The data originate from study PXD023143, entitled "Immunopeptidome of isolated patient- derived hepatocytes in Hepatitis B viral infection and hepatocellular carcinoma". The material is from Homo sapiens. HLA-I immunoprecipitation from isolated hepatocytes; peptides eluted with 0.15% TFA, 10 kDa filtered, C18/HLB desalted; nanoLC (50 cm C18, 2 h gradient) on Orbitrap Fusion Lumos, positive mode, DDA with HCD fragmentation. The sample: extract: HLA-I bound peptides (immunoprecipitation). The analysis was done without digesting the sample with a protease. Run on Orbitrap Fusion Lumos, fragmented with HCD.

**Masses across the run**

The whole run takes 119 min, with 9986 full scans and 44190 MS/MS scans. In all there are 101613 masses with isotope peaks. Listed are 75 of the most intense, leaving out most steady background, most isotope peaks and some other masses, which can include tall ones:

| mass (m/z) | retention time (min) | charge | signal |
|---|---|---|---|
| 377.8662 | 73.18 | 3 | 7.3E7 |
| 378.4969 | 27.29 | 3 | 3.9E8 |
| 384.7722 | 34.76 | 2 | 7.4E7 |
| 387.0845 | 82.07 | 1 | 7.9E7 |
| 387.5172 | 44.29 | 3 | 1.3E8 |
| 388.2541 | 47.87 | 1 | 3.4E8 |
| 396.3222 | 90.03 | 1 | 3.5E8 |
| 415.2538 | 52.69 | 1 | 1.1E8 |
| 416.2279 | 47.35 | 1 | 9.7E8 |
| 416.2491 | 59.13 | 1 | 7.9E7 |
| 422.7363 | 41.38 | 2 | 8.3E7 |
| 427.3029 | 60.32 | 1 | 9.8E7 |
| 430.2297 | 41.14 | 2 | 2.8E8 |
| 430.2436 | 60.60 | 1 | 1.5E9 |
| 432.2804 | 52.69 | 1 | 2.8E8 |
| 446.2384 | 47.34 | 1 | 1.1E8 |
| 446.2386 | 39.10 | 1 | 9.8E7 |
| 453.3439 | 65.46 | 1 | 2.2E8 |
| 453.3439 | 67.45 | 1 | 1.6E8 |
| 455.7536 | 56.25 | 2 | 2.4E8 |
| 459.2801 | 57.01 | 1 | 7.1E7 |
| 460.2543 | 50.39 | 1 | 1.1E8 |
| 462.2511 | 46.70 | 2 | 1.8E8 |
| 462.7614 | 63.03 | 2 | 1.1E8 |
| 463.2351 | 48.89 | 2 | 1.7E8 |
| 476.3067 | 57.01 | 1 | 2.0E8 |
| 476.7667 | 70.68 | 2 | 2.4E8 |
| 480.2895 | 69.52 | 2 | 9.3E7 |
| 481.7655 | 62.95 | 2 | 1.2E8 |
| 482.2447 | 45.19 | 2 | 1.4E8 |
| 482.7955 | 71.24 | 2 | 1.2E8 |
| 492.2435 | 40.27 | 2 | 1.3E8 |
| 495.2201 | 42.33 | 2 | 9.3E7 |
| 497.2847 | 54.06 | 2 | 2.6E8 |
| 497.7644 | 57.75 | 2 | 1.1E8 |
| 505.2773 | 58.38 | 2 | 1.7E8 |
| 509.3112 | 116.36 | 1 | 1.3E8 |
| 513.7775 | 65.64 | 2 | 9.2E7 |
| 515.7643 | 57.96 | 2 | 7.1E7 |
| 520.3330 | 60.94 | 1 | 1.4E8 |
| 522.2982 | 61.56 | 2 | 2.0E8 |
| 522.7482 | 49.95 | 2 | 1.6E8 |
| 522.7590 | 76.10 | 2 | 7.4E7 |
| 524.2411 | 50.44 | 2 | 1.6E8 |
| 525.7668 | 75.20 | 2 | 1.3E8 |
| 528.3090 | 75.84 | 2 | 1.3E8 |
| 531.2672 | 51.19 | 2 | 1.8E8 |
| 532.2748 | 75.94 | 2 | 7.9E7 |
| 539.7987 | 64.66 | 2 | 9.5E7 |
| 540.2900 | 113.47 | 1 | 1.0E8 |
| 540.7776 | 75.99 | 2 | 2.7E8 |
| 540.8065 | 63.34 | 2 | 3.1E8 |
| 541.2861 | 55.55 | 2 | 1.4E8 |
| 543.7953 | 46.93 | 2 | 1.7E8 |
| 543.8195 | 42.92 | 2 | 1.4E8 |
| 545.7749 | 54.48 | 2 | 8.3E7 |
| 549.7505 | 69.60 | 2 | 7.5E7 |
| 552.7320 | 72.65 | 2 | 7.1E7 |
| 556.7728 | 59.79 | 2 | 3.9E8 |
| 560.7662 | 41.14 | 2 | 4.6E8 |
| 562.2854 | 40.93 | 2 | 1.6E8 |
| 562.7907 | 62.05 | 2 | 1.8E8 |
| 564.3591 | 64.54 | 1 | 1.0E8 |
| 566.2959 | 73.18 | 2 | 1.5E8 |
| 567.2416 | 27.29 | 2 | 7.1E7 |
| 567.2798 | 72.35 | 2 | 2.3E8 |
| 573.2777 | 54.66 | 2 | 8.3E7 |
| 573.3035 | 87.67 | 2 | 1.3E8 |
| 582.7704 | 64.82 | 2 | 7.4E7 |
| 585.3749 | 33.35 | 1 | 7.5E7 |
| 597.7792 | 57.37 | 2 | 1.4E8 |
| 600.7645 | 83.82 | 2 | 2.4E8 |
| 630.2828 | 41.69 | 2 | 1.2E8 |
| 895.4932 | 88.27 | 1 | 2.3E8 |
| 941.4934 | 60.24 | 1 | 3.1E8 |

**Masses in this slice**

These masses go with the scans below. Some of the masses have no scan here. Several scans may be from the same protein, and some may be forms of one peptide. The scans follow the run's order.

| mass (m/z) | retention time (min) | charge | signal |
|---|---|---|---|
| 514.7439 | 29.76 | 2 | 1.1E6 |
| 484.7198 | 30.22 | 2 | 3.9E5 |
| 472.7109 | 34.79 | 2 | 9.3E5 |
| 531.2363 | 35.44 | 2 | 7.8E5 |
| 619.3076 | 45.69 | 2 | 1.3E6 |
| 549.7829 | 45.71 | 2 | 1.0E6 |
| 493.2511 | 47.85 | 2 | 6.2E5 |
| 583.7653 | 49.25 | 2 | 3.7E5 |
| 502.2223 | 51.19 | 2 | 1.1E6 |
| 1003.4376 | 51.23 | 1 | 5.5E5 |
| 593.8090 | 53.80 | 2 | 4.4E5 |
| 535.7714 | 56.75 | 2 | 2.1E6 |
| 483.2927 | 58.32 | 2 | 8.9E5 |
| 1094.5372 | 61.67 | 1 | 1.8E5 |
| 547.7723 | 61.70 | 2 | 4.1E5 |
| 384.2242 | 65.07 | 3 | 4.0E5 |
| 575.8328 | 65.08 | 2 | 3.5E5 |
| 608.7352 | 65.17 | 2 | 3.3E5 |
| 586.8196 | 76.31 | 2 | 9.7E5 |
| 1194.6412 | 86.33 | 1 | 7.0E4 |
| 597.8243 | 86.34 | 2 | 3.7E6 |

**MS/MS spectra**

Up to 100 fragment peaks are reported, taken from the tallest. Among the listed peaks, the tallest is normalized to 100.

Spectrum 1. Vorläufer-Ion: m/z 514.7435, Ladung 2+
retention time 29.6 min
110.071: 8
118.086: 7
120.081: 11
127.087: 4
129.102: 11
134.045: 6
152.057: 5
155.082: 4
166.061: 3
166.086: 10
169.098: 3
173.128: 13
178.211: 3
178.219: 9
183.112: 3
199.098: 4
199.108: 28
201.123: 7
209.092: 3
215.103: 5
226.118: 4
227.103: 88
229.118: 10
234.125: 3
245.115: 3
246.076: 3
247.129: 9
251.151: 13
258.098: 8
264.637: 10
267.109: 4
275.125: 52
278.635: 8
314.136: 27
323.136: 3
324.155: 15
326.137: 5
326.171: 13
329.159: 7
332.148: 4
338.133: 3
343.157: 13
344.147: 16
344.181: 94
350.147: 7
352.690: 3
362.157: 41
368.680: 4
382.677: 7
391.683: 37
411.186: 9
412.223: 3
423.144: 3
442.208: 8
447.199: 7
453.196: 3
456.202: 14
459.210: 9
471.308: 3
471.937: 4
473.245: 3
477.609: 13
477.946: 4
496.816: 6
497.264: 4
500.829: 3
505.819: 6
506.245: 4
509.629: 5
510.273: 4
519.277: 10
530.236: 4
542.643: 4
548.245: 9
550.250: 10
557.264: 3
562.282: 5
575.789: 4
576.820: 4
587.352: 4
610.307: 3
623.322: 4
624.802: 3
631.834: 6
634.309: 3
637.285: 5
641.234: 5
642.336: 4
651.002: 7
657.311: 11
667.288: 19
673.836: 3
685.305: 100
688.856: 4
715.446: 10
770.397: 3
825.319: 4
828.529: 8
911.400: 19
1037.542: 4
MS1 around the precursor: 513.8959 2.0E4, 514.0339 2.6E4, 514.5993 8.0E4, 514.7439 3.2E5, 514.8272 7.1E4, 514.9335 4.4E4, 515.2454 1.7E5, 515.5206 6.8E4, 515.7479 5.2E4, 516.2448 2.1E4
Possible identities:
- HHSPPEPEV, almost certain
Protein: Interleukin-10 receptor subunit alpha (IL10RA, Q13651)
Ion assignments: 118.086 -> y1; 247.129 -> y2; 344.181 -> y3; 275.125 -> b2; 362.157 -> b3; 459.210 -> b4; 278.635 -> b5 2+; 685.305 -> b6; 343.157 -> b6 2+; 391.683 -> b7 2+; 911.400 -> b8; 456.202 -> b8 2+; 229.118 -> y2-H2O; 326.171 -> y3-H2O; 344.147 -> b3-H2O; 382.677 -> b7-H2O 2+; 447.199 -> b8-H2O 2+; 657.311 -> a6; 199.108 -> int. PE-CO; 209.092 -> int. PE-H2O; 227.103 -> int. PE; 324.155 -> int. PPE; 411.186 -> int. SPPE; 453.196 -> int. PEPE; 550.250 -> int. PPEPE; 110.071 -> immonium H

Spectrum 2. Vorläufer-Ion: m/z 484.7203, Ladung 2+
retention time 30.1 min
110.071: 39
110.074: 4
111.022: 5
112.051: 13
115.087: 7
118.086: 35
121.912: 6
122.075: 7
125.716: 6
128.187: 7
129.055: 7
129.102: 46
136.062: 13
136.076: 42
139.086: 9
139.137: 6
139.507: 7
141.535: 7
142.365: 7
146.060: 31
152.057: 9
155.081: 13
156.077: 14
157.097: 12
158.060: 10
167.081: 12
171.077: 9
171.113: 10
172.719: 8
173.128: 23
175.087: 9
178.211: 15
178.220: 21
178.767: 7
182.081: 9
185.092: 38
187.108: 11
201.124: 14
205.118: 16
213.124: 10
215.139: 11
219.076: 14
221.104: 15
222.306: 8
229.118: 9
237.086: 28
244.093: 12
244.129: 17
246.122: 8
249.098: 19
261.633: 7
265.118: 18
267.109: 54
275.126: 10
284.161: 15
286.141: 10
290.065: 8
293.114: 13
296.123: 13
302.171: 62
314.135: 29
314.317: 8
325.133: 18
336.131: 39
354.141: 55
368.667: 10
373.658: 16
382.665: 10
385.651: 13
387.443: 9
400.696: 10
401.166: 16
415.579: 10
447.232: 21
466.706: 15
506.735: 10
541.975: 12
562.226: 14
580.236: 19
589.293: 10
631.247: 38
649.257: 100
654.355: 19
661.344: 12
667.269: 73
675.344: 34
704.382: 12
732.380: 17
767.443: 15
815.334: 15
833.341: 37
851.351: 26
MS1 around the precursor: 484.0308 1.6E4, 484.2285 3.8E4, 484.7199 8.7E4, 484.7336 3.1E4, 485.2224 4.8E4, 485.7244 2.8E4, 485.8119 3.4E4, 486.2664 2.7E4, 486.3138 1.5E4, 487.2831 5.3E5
Possible identities:
- EHSPESPSV, almost certain
Protein: Protein MTSS 1 (MTSS1, O43312)
Ion assignments: 118.086 -> y1; 205.118 -> y2; 302.171 -> y3; 267.109 -> b2; 354.141 -> b3; 580.236 -> b5; 667.269 -> b6; 382.665 -> b7 2+; 851.351 -> b8; 187.108 -> y2-H2O; 284.161 -> y3-H2O; 249.098 -> b2-H2O; 336.131 -> b3-H2O; 562.226 -> b5-H2O; 649.257 -> b6-H2O; 325.133 -> b6-H2O 2+; 373.658 -> b7-H2O 2+; 833.341 -> b8-H2O; 296.123 -> int. SPE-H2O; 314.135 -> int. SPE; 401.166 -> int. SPES; 110.071 -> immonium H

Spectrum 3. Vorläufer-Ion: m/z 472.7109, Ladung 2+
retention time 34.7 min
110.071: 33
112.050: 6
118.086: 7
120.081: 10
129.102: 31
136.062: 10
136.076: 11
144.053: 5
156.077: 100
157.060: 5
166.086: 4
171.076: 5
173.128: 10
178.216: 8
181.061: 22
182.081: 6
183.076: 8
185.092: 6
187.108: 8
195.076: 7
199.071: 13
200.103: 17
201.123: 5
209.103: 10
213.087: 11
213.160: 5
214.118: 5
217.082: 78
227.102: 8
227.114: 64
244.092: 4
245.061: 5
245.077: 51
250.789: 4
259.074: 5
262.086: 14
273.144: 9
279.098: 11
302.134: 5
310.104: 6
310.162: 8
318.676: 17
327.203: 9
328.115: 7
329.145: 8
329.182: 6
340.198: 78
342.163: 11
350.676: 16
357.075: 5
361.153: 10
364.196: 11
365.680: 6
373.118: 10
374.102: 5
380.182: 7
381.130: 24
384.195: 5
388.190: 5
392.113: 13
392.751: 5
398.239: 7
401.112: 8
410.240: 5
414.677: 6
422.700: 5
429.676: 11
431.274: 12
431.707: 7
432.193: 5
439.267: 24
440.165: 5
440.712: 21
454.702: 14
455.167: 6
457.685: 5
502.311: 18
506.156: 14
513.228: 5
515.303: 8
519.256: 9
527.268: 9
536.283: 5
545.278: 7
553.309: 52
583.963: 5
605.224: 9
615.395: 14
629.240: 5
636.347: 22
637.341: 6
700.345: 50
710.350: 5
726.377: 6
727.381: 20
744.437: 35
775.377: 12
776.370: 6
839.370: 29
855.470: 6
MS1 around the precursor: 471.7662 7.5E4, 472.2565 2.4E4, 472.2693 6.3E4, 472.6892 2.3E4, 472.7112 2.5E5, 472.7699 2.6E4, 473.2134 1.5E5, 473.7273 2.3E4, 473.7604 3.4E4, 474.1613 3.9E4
Possible identities:
- DEM[Oxidation]NVLAH, almost certain
Protein: Angiopoietin-related protein 4 (ANGPTL4, Q9BY76)
Ion assignments: 156.077 -> y1; 227.114 -> y2; 340.198 -> y3; 439.267 -> y4; 553.309 -> y5; 700.345 -> y6; 350.676 -> y6 2+; 245.077 -> b2; 392.113 -> b3; 506.156 -> b4; 605.224 -> b5; 209.103 -> y2-H2O; 536.283 -> y5-NH3; 636.347 -> y6-CH4SO; 318.676 -> y6-CH4SO 2+; 342.163 -> y6-NH3 2+; 328.115 -> b3-CH4SO; 374.102 -> b3-H2O; 217.082 -> a2; 440.712 -> precursor-CH4SO 2+; 213.160 -> int. VL; 214.118 -> int. NV; 262.086 -> int. M[Oxidation]N; 327.203 -> int. NVL; 361.153 -> int. M[Oxidation]NV; 398.239 -> int. NVLA; 110.071 -> immonium H

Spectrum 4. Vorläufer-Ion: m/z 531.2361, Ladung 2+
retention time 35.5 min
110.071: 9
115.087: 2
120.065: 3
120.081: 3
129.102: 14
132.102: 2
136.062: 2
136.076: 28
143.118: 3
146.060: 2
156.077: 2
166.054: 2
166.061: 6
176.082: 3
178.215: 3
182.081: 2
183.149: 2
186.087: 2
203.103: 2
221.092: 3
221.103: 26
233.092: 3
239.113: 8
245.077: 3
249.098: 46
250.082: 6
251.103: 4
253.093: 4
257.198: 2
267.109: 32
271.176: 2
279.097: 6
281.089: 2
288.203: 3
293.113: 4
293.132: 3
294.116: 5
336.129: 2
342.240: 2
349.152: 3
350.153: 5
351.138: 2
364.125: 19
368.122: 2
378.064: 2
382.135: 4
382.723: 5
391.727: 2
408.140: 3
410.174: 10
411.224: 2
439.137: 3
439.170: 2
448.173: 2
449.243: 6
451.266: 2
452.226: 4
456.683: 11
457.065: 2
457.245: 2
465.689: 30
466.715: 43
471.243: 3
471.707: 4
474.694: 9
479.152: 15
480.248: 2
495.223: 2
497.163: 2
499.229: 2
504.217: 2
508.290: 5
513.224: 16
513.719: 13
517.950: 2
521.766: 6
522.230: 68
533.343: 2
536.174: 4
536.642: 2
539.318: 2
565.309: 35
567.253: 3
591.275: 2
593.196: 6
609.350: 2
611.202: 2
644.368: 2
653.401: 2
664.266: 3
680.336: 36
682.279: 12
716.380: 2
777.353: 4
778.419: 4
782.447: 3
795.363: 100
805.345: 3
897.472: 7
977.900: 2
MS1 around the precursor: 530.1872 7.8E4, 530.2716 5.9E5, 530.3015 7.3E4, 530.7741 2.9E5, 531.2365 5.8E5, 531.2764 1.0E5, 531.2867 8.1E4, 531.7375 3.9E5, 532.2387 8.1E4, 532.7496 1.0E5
Possible identities:
- EHDDGGYRI, almost certain
Protein: tRNA:m(4)X modification enzyme TRM13 homolog (TRMT13, Q9NUP7)
Ion assignments: 132.102 -> y1; 288.203 -> y2; 451.266 -> y3; 508.290 -> y4; 565.309 -> y5; 680.336 -> y6; 795.363 -> y7; 466.715 -> y8 2+; 267.109 -> b2; 382.135 -> b3; 497.163 -> b4; 611.202 -> b6; 465.689 -> b8 2+; 271.176 -> y2-NH3; 777.353 -> y7-H2O; 249.098 -> b2-H2O; 364.125 -> b3-H2O; 479.152 -> b4-H2O; 536.174 -> b5-H2O; 593.196 -> b6-H2O; 456.683 -> b8-H2O 2+; 239.113 -> a2; 522.230 -> precursor-H2O 2+; 221.092 -> int. GY; 253.093 -> int. HD; 368.122 -> int. HDD; 110.071 -> immonium H; 136.076 -> immonium Y

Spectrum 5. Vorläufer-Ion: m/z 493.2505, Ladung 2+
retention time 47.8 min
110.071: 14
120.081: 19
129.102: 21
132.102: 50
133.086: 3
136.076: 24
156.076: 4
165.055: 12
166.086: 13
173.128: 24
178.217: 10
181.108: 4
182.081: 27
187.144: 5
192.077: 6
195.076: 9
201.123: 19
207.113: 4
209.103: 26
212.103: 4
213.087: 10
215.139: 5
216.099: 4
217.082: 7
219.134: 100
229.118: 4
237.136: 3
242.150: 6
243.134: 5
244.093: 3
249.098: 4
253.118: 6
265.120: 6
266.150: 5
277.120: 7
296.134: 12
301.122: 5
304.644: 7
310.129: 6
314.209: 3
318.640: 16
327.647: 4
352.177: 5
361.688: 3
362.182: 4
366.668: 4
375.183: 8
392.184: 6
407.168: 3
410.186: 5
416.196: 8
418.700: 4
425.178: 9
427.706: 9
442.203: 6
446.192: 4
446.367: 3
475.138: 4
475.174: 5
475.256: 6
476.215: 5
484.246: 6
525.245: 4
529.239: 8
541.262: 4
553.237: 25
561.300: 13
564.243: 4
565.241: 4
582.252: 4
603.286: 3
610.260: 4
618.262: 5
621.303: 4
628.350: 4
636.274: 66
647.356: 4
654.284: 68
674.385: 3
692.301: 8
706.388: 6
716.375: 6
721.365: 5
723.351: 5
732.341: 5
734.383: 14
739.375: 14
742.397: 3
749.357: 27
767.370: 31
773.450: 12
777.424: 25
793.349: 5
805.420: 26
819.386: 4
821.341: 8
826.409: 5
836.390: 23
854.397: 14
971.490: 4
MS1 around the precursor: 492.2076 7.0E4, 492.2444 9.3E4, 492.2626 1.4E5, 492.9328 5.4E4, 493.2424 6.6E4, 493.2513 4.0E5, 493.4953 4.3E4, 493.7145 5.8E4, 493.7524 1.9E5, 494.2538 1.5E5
Possible identities:
- AHSEQTLSL, almost certain
Protein: Probable E3 ubiquitin-protein ligase HECTD4 (HECTD4, Q9Y4D8)
Ion assignments: 132.102 -> y1; 219.134 -> y2; 209.103 -> b2; 296.134 -> b3; 425.178 -> b4; 553.237 -> b5; 277.120 -> b5 2+; 654.284 -> b6; 327.647 -> b6 2+; 767.370 -> b7; 854.397 -> b8; 427.706 -> b8 2+; 201.123 -> y2-H2O; 314.209 -> y3-H2O; 407.168 -> b4-H2O; 636.274 -> b6-H2O; 318.640 -> b6-H2O 2+; 749.357 -> b7-H2O; 375.183 -> b7-H2O 2+; 836.390 -> b8-H2O; 418.700 -> b8-H2O 2+; 181.108 -> a2; 525.245 -> a5; 739.375 -> a7; 826.409 -> a8; 484.246 -> precursor-H2O 2+; 187.144 -> int. TL-CO; 215.139 -> int. TL; 217.082 -> int. SE; 110.071 -> immonium H

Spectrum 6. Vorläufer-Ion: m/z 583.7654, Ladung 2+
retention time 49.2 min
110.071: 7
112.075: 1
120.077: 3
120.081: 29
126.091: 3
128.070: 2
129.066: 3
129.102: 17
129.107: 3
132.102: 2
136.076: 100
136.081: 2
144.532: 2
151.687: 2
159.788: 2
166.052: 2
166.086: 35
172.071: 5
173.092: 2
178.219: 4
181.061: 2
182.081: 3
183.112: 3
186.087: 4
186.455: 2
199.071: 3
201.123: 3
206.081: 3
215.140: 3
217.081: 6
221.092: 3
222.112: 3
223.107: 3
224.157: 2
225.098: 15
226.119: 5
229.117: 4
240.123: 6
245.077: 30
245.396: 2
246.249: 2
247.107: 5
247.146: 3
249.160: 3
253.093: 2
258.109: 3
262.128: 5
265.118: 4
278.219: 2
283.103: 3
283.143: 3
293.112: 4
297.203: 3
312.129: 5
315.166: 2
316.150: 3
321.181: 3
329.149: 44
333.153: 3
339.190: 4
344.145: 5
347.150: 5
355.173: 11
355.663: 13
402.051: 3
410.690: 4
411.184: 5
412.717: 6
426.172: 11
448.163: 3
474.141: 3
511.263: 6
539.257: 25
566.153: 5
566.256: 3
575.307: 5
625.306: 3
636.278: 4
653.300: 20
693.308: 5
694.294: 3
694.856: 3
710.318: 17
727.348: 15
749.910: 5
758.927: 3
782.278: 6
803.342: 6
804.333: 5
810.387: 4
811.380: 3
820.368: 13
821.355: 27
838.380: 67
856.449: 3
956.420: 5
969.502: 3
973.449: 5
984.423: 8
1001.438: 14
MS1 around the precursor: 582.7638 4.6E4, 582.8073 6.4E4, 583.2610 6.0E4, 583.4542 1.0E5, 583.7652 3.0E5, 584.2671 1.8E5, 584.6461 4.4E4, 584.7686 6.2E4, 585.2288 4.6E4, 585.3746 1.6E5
Possible identities:
- SHSNLNGQYF, almost certain
Protein: Angiopoietin-related protein 4 (ANGPTL4, Q9BY76)
Ion assignments: 166.086 -> y1; 329.149 -> y2; 225.098 -> b2; 312.129 -> b3; 426.172 -> b4; 539.257 -> b5; 653.300 -> b6; 710.318 -> b7; 355.663 -> b7 2+; 838.380 -> b8; 1001.438 -> b9; 636.278 -> b6-NH3; 347.150 -> b7-NH3 2+; 820.368 -> b8-H2O; 821.355 -> b8-NH3; 410.690 -> b8-H2O 2+; 411.184 -> b8-NH3 2+; 984.423 -> b9-NH3; 511.263 -> a5; 625.306 -> a6; 810.387 -> a8; 973.449 -> a9; 172.071 -> int. NG; 186.087 -> int. GQ; 315.166 -> int. SNL; 110.071 -> immonium H; 120.081 -> immonium F; 136.076 -> immonium Y

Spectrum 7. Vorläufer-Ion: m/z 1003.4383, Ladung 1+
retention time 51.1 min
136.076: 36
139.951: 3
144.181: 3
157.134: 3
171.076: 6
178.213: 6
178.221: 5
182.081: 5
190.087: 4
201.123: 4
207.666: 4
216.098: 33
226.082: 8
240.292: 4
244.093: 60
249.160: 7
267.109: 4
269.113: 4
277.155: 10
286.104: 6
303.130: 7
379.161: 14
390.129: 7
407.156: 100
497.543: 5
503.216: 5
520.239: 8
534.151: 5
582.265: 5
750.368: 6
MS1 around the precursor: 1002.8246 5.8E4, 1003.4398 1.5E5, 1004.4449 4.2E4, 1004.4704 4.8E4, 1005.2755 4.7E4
Possible identities:
- NEYLSQSY, almost certain
Protein: Ras GTPase-activating-like protein IQGAP1 (IQGAP1, P46940)
Ion assignments: 182.081 -> y1; 269.113 -> y2; 244.093 -> b2; 407.156 -> b3; 520.239 -> b4; 503.216 -> b4-NH3; 216.098 -> a2; 379.161 -> a3; 201.123 -> int. LS; 249.160 -> int. YL-CO; 277.155 -> int. YL; 303.130 -> int. SQS; 136.076 -> immonium Y

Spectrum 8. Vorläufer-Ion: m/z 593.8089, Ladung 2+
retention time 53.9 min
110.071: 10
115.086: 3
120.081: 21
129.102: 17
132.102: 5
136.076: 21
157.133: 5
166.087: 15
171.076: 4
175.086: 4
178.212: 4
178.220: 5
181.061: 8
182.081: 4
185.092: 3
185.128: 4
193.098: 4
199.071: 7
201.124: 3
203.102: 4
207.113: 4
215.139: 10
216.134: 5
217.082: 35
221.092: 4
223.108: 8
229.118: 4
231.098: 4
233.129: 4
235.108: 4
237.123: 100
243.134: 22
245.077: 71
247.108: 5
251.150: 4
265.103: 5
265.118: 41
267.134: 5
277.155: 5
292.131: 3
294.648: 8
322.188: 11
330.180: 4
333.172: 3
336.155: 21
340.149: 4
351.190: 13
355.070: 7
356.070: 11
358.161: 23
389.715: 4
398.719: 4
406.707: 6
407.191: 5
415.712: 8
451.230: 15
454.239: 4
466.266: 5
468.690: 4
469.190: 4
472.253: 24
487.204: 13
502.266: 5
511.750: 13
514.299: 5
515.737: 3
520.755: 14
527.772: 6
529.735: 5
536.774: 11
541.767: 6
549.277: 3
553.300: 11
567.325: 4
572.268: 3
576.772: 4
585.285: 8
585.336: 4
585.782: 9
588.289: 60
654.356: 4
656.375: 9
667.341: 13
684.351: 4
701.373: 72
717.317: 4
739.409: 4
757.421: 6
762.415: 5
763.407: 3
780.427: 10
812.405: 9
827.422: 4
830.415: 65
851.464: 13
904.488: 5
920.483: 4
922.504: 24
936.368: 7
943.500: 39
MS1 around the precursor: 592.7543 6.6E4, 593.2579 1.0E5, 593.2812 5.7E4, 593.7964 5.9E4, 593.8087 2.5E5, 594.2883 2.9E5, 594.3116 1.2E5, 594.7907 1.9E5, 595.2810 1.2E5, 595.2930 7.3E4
Possible identities:
- TYAALNSKATF, almost certain
Protein: Ras GTPase-activating-like protein IQGAP1 (IQGAP1, P46940)
Ion assignments: 166.087 -> y1; 267.134 -> y2; 466.266 -> y4; 553.300 -> y5; 277.155 -> y5 2+; 667.341 -> y6; 780.427 -> y7; 851.464 -> y8; 922.504 -> y9; 265.118 -> b2; 336.155 -> b3; 407.191 -> b4; 920.483 -> b9; 762.415 -> y7-H2O; 763.407 -> y7-NH3; 904.488 -> y9-H2O; 247.108 -> b2-H2O; 502.266 -> b5-H2O; 237.123 -> a2; 330.180 -> int. NSK; 120.081 -> immonium F; 136.076 -> immonium Y

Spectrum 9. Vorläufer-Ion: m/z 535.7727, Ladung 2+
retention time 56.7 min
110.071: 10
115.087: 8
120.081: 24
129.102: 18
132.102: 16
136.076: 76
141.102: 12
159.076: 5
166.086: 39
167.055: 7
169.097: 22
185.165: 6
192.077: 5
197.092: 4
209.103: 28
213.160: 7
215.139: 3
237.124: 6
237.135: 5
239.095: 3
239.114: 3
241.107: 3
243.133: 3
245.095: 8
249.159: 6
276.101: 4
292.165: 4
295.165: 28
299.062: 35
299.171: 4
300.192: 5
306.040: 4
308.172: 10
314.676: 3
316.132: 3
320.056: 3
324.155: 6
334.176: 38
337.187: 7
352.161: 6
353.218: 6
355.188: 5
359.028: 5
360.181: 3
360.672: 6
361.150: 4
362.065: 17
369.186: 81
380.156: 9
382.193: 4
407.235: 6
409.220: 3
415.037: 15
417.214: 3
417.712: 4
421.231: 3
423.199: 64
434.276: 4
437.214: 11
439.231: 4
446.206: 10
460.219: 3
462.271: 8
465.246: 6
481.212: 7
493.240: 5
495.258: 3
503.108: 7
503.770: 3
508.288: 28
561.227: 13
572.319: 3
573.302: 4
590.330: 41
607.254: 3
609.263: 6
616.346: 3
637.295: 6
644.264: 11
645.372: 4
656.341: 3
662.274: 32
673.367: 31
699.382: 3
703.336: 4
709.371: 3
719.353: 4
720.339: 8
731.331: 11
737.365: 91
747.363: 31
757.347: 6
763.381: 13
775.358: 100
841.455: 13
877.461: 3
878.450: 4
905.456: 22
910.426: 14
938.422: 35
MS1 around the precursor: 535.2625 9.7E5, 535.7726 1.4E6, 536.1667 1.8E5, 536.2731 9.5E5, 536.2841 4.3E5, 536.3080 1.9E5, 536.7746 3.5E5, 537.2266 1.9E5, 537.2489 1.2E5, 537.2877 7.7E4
Possible identities:
- KYGIQM[Oxidation]PAF, almost certain
Protein: Ras GTPase-activating-like protein IQGAP1 (IQGAP1, P46940)
Ion assignments: 166.086 -> y1; 237.124 -> y2; 334.176 -> y3; 481.212 -> y4; 292.165 -> b2; 462.271 -> b4; 590.330 -> b5; 737.365 -> b6; 369.186 -> b6 2+; 417.712 -> b7 2+; 905.456 -> b8; 417.214 -> y4-CH4SO; 572.319 -> b5-H2O; 573.302 -> b5-NH3; 673.367 -> b6-CH4SO; 719.353 -> b6-H2O; 720.339 -> b6-NH3; 360.181 -> b6-H2O 2+; 360.672 -> b6-NH3 2+; 841.455 -> b8-CH4SO; 434.276 -> a4; 709.371 -> a6; 877.461 -> a8; 503.770 -> precursor-CH4SO 2+; 299.171 -> int. GIQ; 316.132 -> int. M[Oxidation]PA; 446.206 -> int. GIQM[Oxidation]; 120.081 -> immonium F; 136.076 -> immonium Y

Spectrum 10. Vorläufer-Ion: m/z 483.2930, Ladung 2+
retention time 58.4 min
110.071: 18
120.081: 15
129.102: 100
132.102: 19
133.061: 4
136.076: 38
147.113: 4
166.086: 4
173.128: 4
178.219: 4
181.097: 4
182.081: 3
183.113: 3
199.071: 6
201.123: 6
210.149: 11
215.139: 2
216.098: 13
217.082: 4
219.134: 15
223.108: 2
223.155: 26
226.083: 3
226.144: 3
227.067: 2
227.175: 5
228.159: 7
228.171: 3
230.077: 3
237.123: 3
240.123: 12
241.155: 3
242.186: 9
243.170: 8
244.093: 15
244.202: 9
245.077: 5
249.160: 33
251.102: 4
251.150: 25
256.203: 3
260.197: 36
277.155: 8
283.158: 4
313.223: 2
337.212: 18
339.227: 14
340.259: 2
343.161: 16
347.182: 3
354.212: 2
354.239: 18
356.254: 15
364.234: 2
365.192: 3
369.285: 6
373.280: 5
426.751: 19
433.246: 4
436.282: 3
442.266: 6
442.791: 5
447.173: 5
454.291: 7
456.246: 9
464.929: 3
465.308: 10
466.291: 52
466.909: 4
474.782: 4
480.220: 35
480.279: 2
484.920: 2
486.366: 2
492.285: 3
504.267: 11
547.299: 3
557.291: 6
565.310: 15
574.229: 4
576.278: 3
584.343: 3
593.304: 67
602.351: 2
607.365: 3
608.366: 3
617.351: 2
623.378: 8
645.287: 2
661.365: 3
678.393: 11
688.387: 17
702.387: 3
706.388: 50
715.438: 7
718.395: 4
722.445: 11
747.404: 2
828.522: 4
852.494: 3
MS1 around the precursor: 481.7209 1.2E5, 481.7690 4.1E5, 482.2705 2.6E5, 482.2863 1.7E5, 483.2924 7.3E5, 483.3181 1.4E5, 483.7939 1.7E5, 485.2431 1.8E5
Possible identities:
- HINDIIKI, almost certain
Protein: Ras GTPase-activating-like protein IQGAP1 (IQGAP1, P46940)
Ion assignments: 132.102 -> y1; 260.197 -> y2; 373.280 -> y3; 486.366 -> y4; 715.438 -> y6; 828.522 -> y7; 251.150 -> b2; 365.192 -> b3; 480.220 -> b4; 593.304 -> b5; 706.388 -> b6; 242.186 -> y2-H2O; 243.170 -> y2-NH3; 356.254 -> y3-NH3; 347.182 -> b3-H2O; 576.278 -> b5-NH3; 223.155 -> a2; 565.310 -> a5; 678.393 -> a6; 474.782 -> precursor-NH3 2+; 456.246 -> int. INDI; 110.071 -> immonium H
Probable co-eluting peptide: NEVKIYSL [z=2] - 219.134 -> y2; 244.093 -> b2; 343.161 -> b3; 584.343 -> b5; 623.378 -> y5; 722.445 -> y6; 747.404 -> b6

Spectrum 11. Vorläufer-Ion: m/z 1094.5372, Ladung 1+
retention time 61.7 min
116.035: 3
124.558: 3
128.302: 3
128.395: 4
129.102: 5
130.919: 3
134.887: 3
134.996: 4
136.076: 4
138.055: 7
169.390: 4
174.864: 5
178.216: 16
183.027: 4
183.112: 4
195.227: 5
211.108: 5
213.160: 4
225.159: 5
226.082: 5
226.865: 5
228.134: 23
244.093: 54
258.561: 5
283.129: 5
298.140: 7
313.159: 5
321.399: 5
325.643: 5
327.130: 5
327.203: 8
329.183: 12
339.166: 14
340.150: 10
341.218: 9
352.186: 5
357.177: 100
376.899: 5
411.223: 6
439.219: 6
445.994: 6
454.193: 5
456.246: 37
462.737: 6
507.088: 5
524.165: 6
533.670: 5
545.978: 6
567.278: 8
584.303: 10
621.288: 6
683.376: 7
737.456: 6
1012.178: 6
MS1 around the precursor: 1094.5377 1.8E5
Possible identities:
- NELVQVETY, almost certain
Protein: Probable E3 ubiquitin-protein ligase HECTD4 (HECTD4, Q9Y4D8)
Ion assignments: 283.129 -> y2; 244.093 -> b2; 357.177 -> b3; 456.246 -> b4; 584.303 -> b5; 683.376 -> b6; 621.288 -> y5-H2O; 439.219 -> b4-NH3; 567.278 -> b5-NH3; 329.183 -> a3; 213.160 -> int. LV; 228.134 -> int. VQ; 327.203 -> int. VQV; 341.218 -> int. LVQ; 136.076 -> immonium Y

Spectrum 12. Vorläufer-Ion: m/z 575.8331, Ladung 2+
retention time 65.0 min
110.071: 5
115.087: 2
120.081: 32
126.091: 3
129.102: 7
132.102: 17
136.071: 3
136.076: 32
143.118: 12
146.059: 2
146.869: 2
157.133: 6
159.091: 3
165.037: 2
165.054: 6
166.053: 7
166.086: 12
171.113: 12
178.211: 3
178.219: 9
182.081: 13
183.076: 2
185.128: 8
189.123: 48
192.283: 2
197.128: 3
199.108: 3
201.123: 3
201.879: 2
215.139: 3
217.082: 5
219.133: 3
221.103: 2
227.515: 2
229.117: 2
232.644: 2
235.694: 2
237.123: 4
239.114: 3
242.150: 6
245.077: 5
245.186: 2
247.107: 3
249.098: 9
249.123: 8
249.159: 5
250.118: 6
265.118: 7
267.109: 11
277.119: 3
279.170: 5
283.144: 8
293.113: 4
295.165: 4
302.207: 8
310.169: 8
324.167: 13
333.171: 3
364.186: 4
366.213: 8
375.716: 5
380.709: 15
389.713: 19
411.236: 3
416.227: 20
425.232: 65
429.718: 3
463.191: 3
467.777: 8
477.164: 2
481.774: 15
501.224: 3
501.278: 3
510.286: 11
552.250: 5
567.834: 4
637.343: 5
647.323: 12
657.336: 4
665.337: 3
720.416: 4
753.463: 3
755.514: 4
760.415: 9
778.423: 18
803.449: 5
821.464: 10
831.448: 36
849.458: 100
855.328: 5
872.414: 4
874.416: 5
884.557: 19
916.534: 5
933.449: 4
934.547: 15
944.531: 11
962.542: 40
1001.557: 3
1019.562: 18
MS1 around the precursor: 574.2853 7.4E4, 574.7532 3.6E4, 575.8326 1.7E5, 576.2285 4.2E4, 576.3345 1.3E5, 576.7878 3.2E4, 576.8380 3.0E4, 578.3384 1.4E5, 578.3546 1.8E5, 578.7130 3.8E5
Possible identities:
- EHERILAIGL, almost certain
Protein: Ras GTPase-activating-like protein IQGAP1 (IQGAP1, P46940)
Ion assignments: 132.102 -> y1; 189.123 -> y2; 302.207 -> y3; 755.514 -> y7; 884.557 -> y8; 267.109 -> b2; 552.250 -> b4; 665.337 -> b5; 333.171 -> b5 2+; 778.423 -> b6; 389.713 -> b6 2+; 849.458 -> b7; 425.232 -> b7 2+; 962.542 -> b8; 481.774 -> b8 2+; 1019.562 -> b9; 510.286 -> b9 2+; 171.113 -> y2-H2O; 249.098 -> b2-H2O; 647.323 -> b5-H2O; 324.167 -> b5-H2O 2+; 760.415 -> b6-H2O; 380.709 -> b6-H2O 2+; 831.448 -> b7-H2O; 416.227 -> b7-H2O 2+; 944.531 -> b8-H2O; 1001.557 -> b9-H2O; 501.278 -> b9-H2O 2+; 239.114 -> a2; 637.343 -> a5; 821.464 -> a7; 934.547 -> a8; 157.133 -> int. LA-CO; 185.128 -> int. LA; 242.150 -> int. AIG; 110.071 -> immonium H

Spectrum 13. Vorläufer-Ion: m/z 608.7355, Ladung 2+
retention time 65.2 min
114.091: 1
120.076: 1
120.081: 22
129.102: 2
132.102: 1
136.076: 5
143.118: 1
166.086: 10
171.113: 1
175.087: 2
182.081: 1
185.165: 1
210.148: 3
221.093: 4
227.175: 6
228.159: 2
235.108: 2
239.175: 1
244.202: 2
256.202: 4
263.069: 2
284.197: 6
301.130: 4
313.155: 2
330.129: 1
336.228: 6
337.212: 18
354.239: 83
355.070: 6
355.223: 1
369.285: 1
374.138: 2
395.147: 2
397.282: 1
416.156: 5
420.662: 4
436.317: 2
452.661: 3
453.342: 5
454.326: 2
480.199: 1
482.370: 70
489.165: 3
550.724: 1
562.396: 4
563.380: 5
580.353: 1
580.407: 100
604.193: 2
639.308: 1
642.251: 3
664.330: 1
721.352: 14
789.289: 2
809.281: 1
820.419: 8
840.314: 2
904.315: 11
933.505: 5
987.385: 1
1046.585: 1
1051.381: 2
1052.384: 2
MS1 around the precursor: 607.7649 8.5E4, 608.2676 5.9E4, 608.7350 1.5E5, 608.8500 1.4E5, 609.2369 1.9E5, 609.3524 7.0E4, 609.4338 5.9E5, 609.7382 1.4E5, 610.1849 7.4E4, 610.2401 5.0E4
Possible identities:
- YHDPEM[Oxidation]DFF, highly likely
Protein: Small subunit processome component 20 homolog (UTP20, O75691)
Ion assignments: 166.086 -> y1; 313.155 -> y2; 301.130 -> b2; 416.156 -> b3; 642.251 -> b5; 789.289 -> b6; 395.147 -> b6 2+; 904.315 -> b7; 452.661 -> b7 2+; 1051.381 -> b8; 840.314 -> b7-CH4SO; 987.385 -> b8-CH4SO; 120.081 -> immonium F; 136.076 -> immonium Y; 1052.384 -> b8 M+1

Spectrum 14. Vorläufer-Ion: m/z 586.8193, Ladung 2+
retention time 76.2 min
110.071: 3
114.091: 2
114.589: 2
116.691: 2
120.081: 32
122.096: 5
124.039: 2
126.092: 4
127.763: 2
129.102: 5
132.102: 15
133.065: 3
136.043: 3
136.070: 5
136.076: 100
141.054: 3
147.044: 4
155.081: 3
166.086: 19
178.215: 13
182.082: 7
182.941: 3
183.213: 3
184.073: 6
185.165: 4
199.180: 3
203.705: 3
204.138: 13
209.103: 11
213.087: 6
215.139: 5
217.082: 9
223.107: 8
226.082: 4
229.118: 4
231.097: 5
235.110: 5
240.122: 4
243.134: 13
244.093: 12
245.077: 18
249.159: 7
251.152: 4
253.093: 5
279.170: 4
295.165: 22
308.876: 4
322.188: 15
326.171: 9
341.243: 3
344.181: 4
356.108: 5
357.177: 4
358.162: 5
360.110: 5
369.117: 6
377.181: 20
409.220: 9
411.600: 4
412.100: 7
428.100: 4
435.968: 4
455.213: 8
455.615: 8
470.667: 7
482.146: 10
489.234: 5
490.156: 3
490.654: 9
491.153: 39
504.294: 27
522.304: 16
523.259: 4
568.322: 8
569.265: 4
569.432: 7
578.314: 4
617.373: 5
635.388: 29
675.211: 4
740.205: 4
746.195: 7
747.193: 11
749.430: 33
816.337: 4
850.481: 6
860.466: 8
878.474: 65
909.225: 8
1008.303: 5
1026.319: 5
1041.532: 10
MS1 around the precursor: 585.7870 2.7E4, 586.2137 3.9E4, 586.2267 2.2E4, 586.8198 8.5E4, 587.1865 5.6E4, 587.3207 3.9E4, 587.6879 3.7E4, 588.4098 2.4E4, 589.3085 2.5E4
Possible identities:
- AHLSIINEYL, almost certain
Protein: Ras GTPase-activating-like protein IQGAP1 (IQGAP1, P46940)
Ion assignments: 132.102 -> y1; 295.165 -> y2; 209.103 -> b2; 322.188 -> b3; 409.220 -> b4; 522.304 -> b5; 635.388 -> b6; 749.430 -> b7; 878.474 -> b8; 1041.532 -> b9; 114.091 -> y1-H2O; 504.294 -> b5-H2O; 617.373 -> b6-H2O; 860.466 -> b8-H2O; 850.481 -> a8; 226.082 -> int. NE-H2O; 244.093 -> int. NE; 251.152 -> int. HL; 357.177 -> int. INE; 110.071 -> immonium H; 136.076 -> immonium Y

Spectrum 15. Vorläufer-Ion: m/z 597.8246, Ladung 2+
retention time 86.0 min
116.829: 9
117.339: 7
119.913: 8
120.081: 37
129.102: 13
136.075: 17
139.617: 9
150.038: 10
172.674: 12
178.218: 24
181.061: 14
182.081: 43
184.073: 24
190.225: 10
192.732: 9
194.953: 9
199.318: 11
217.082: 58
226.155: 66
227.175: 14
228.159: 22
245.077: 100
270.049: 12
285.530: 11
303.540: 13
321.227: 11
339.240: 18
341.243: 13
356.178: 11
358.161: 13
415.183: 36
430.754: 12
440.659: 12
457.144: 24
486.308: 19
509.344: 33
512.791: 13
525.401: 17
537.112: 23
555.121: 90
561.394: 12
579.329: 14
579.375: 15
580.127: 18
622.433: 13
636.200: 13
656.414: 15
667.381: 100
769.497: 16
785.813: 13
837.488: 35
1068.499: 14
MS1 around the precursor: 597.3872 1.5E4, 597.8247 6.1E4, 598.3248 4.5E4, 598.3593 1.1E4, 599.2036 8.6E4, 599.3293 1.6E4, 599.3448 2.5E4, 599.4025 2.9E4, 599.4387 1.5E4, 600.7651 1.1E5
Possible identities:
- DEIGLPKIFY, highly likely
Protein: Ras GTPase-activating-like protein IQGAP1 (IQGAP1, P46940)
Ion assignments: 182.081 -> y1; 667.381 -> y5; 837.488 -> y7; 245.077 -> b2; 358.161 -> b3; 415.183 -> b4; 217.082 -> a2; 339.240 -> int. LPK; 486.308 -> int. PKIF; 120.081 -> immonium F; 136.075 -> immonium Y

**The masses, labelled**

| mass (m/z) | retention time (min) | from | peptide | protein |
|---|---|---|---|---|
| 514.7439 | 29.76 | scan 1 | HHSPPEPEV | IL10RA |
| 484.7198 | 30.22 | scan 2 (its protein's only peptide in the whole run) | EHSPESPSV | MTSS1 (rests on one peptide) |
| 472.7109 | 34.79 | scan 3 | DEM[Oxidation]NVLAH | ANGPTL4 |
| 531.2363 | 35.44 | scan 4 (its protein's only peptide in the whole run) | EHDDGGYRI | TRMT13 (rests on one peptide) |
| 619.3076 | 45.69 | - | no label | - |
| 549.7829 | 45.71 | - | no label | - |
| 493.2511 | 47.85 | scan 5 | AHSEQTLSL | HECTD4 |
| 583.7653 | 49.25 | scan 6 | SHSNLNGQYF | ANGPTL4 |
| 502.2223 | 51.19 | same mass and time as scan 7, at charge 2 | NEYLSQSY | IQGAP1 |
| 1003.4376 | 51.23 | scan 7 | NEYLSQSY | IQGAP1 |
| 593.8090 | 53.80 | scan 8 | TYAALNSKATF | IQGAP1 |
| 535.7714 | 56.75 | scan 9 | KYGIQM[Oxidation]PAF | IQGAP1 |
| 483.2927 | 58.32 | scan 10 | HINDIIKI | IQGAP1 |
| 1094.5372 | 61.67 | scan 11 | NELVQVETY | HECTD4 |
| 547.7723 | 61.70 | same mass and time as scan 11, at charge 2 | NELVQVETY | HECTD4 |
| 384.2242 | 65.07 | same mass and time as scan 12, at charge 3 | EHERILAIGL | IQGAP1 |
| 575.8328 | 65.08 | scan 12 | EHERILAIGL | IQGAP1 |
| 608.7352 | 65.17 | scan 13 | YHDPEM[Oxidation]DFF | UTP20 |
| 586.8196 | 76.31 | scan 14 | AHLSIINEYL | IQGAP1 |
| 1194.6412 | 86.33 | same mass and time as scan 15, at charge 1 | DEIGLPKIFY | IQGAP1 |
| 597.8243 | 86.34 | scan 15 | DEIGLPKIFY | IQGAP1 |

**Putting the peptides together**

- Scans 3 and 6: 2 peptides of Angiopoietin-related protein 4 (ANGPTL4, Q9BY76). These scans cover residues 39-46 and 355-364 of its 406 residues.
- Scans 5 and 11: 2 peptides of Probable E3 ubiquitin-protein ligase HECTD4 (HECTD4, Q9Y4D8). These scans cover residues 2382-2390 and 3260-3268 of its 3996 residues.
- Scans 7, 8, 9, 10, 12, 14 and 15: 7 peptides of Ras GTPase-activating-like protein IQGAP1 (IQGAP1, P46940). These scans cover residues 124-133, 191-199, 535-544, 835-842, 1246-1259 and 1509-1519 of its 1657 residues.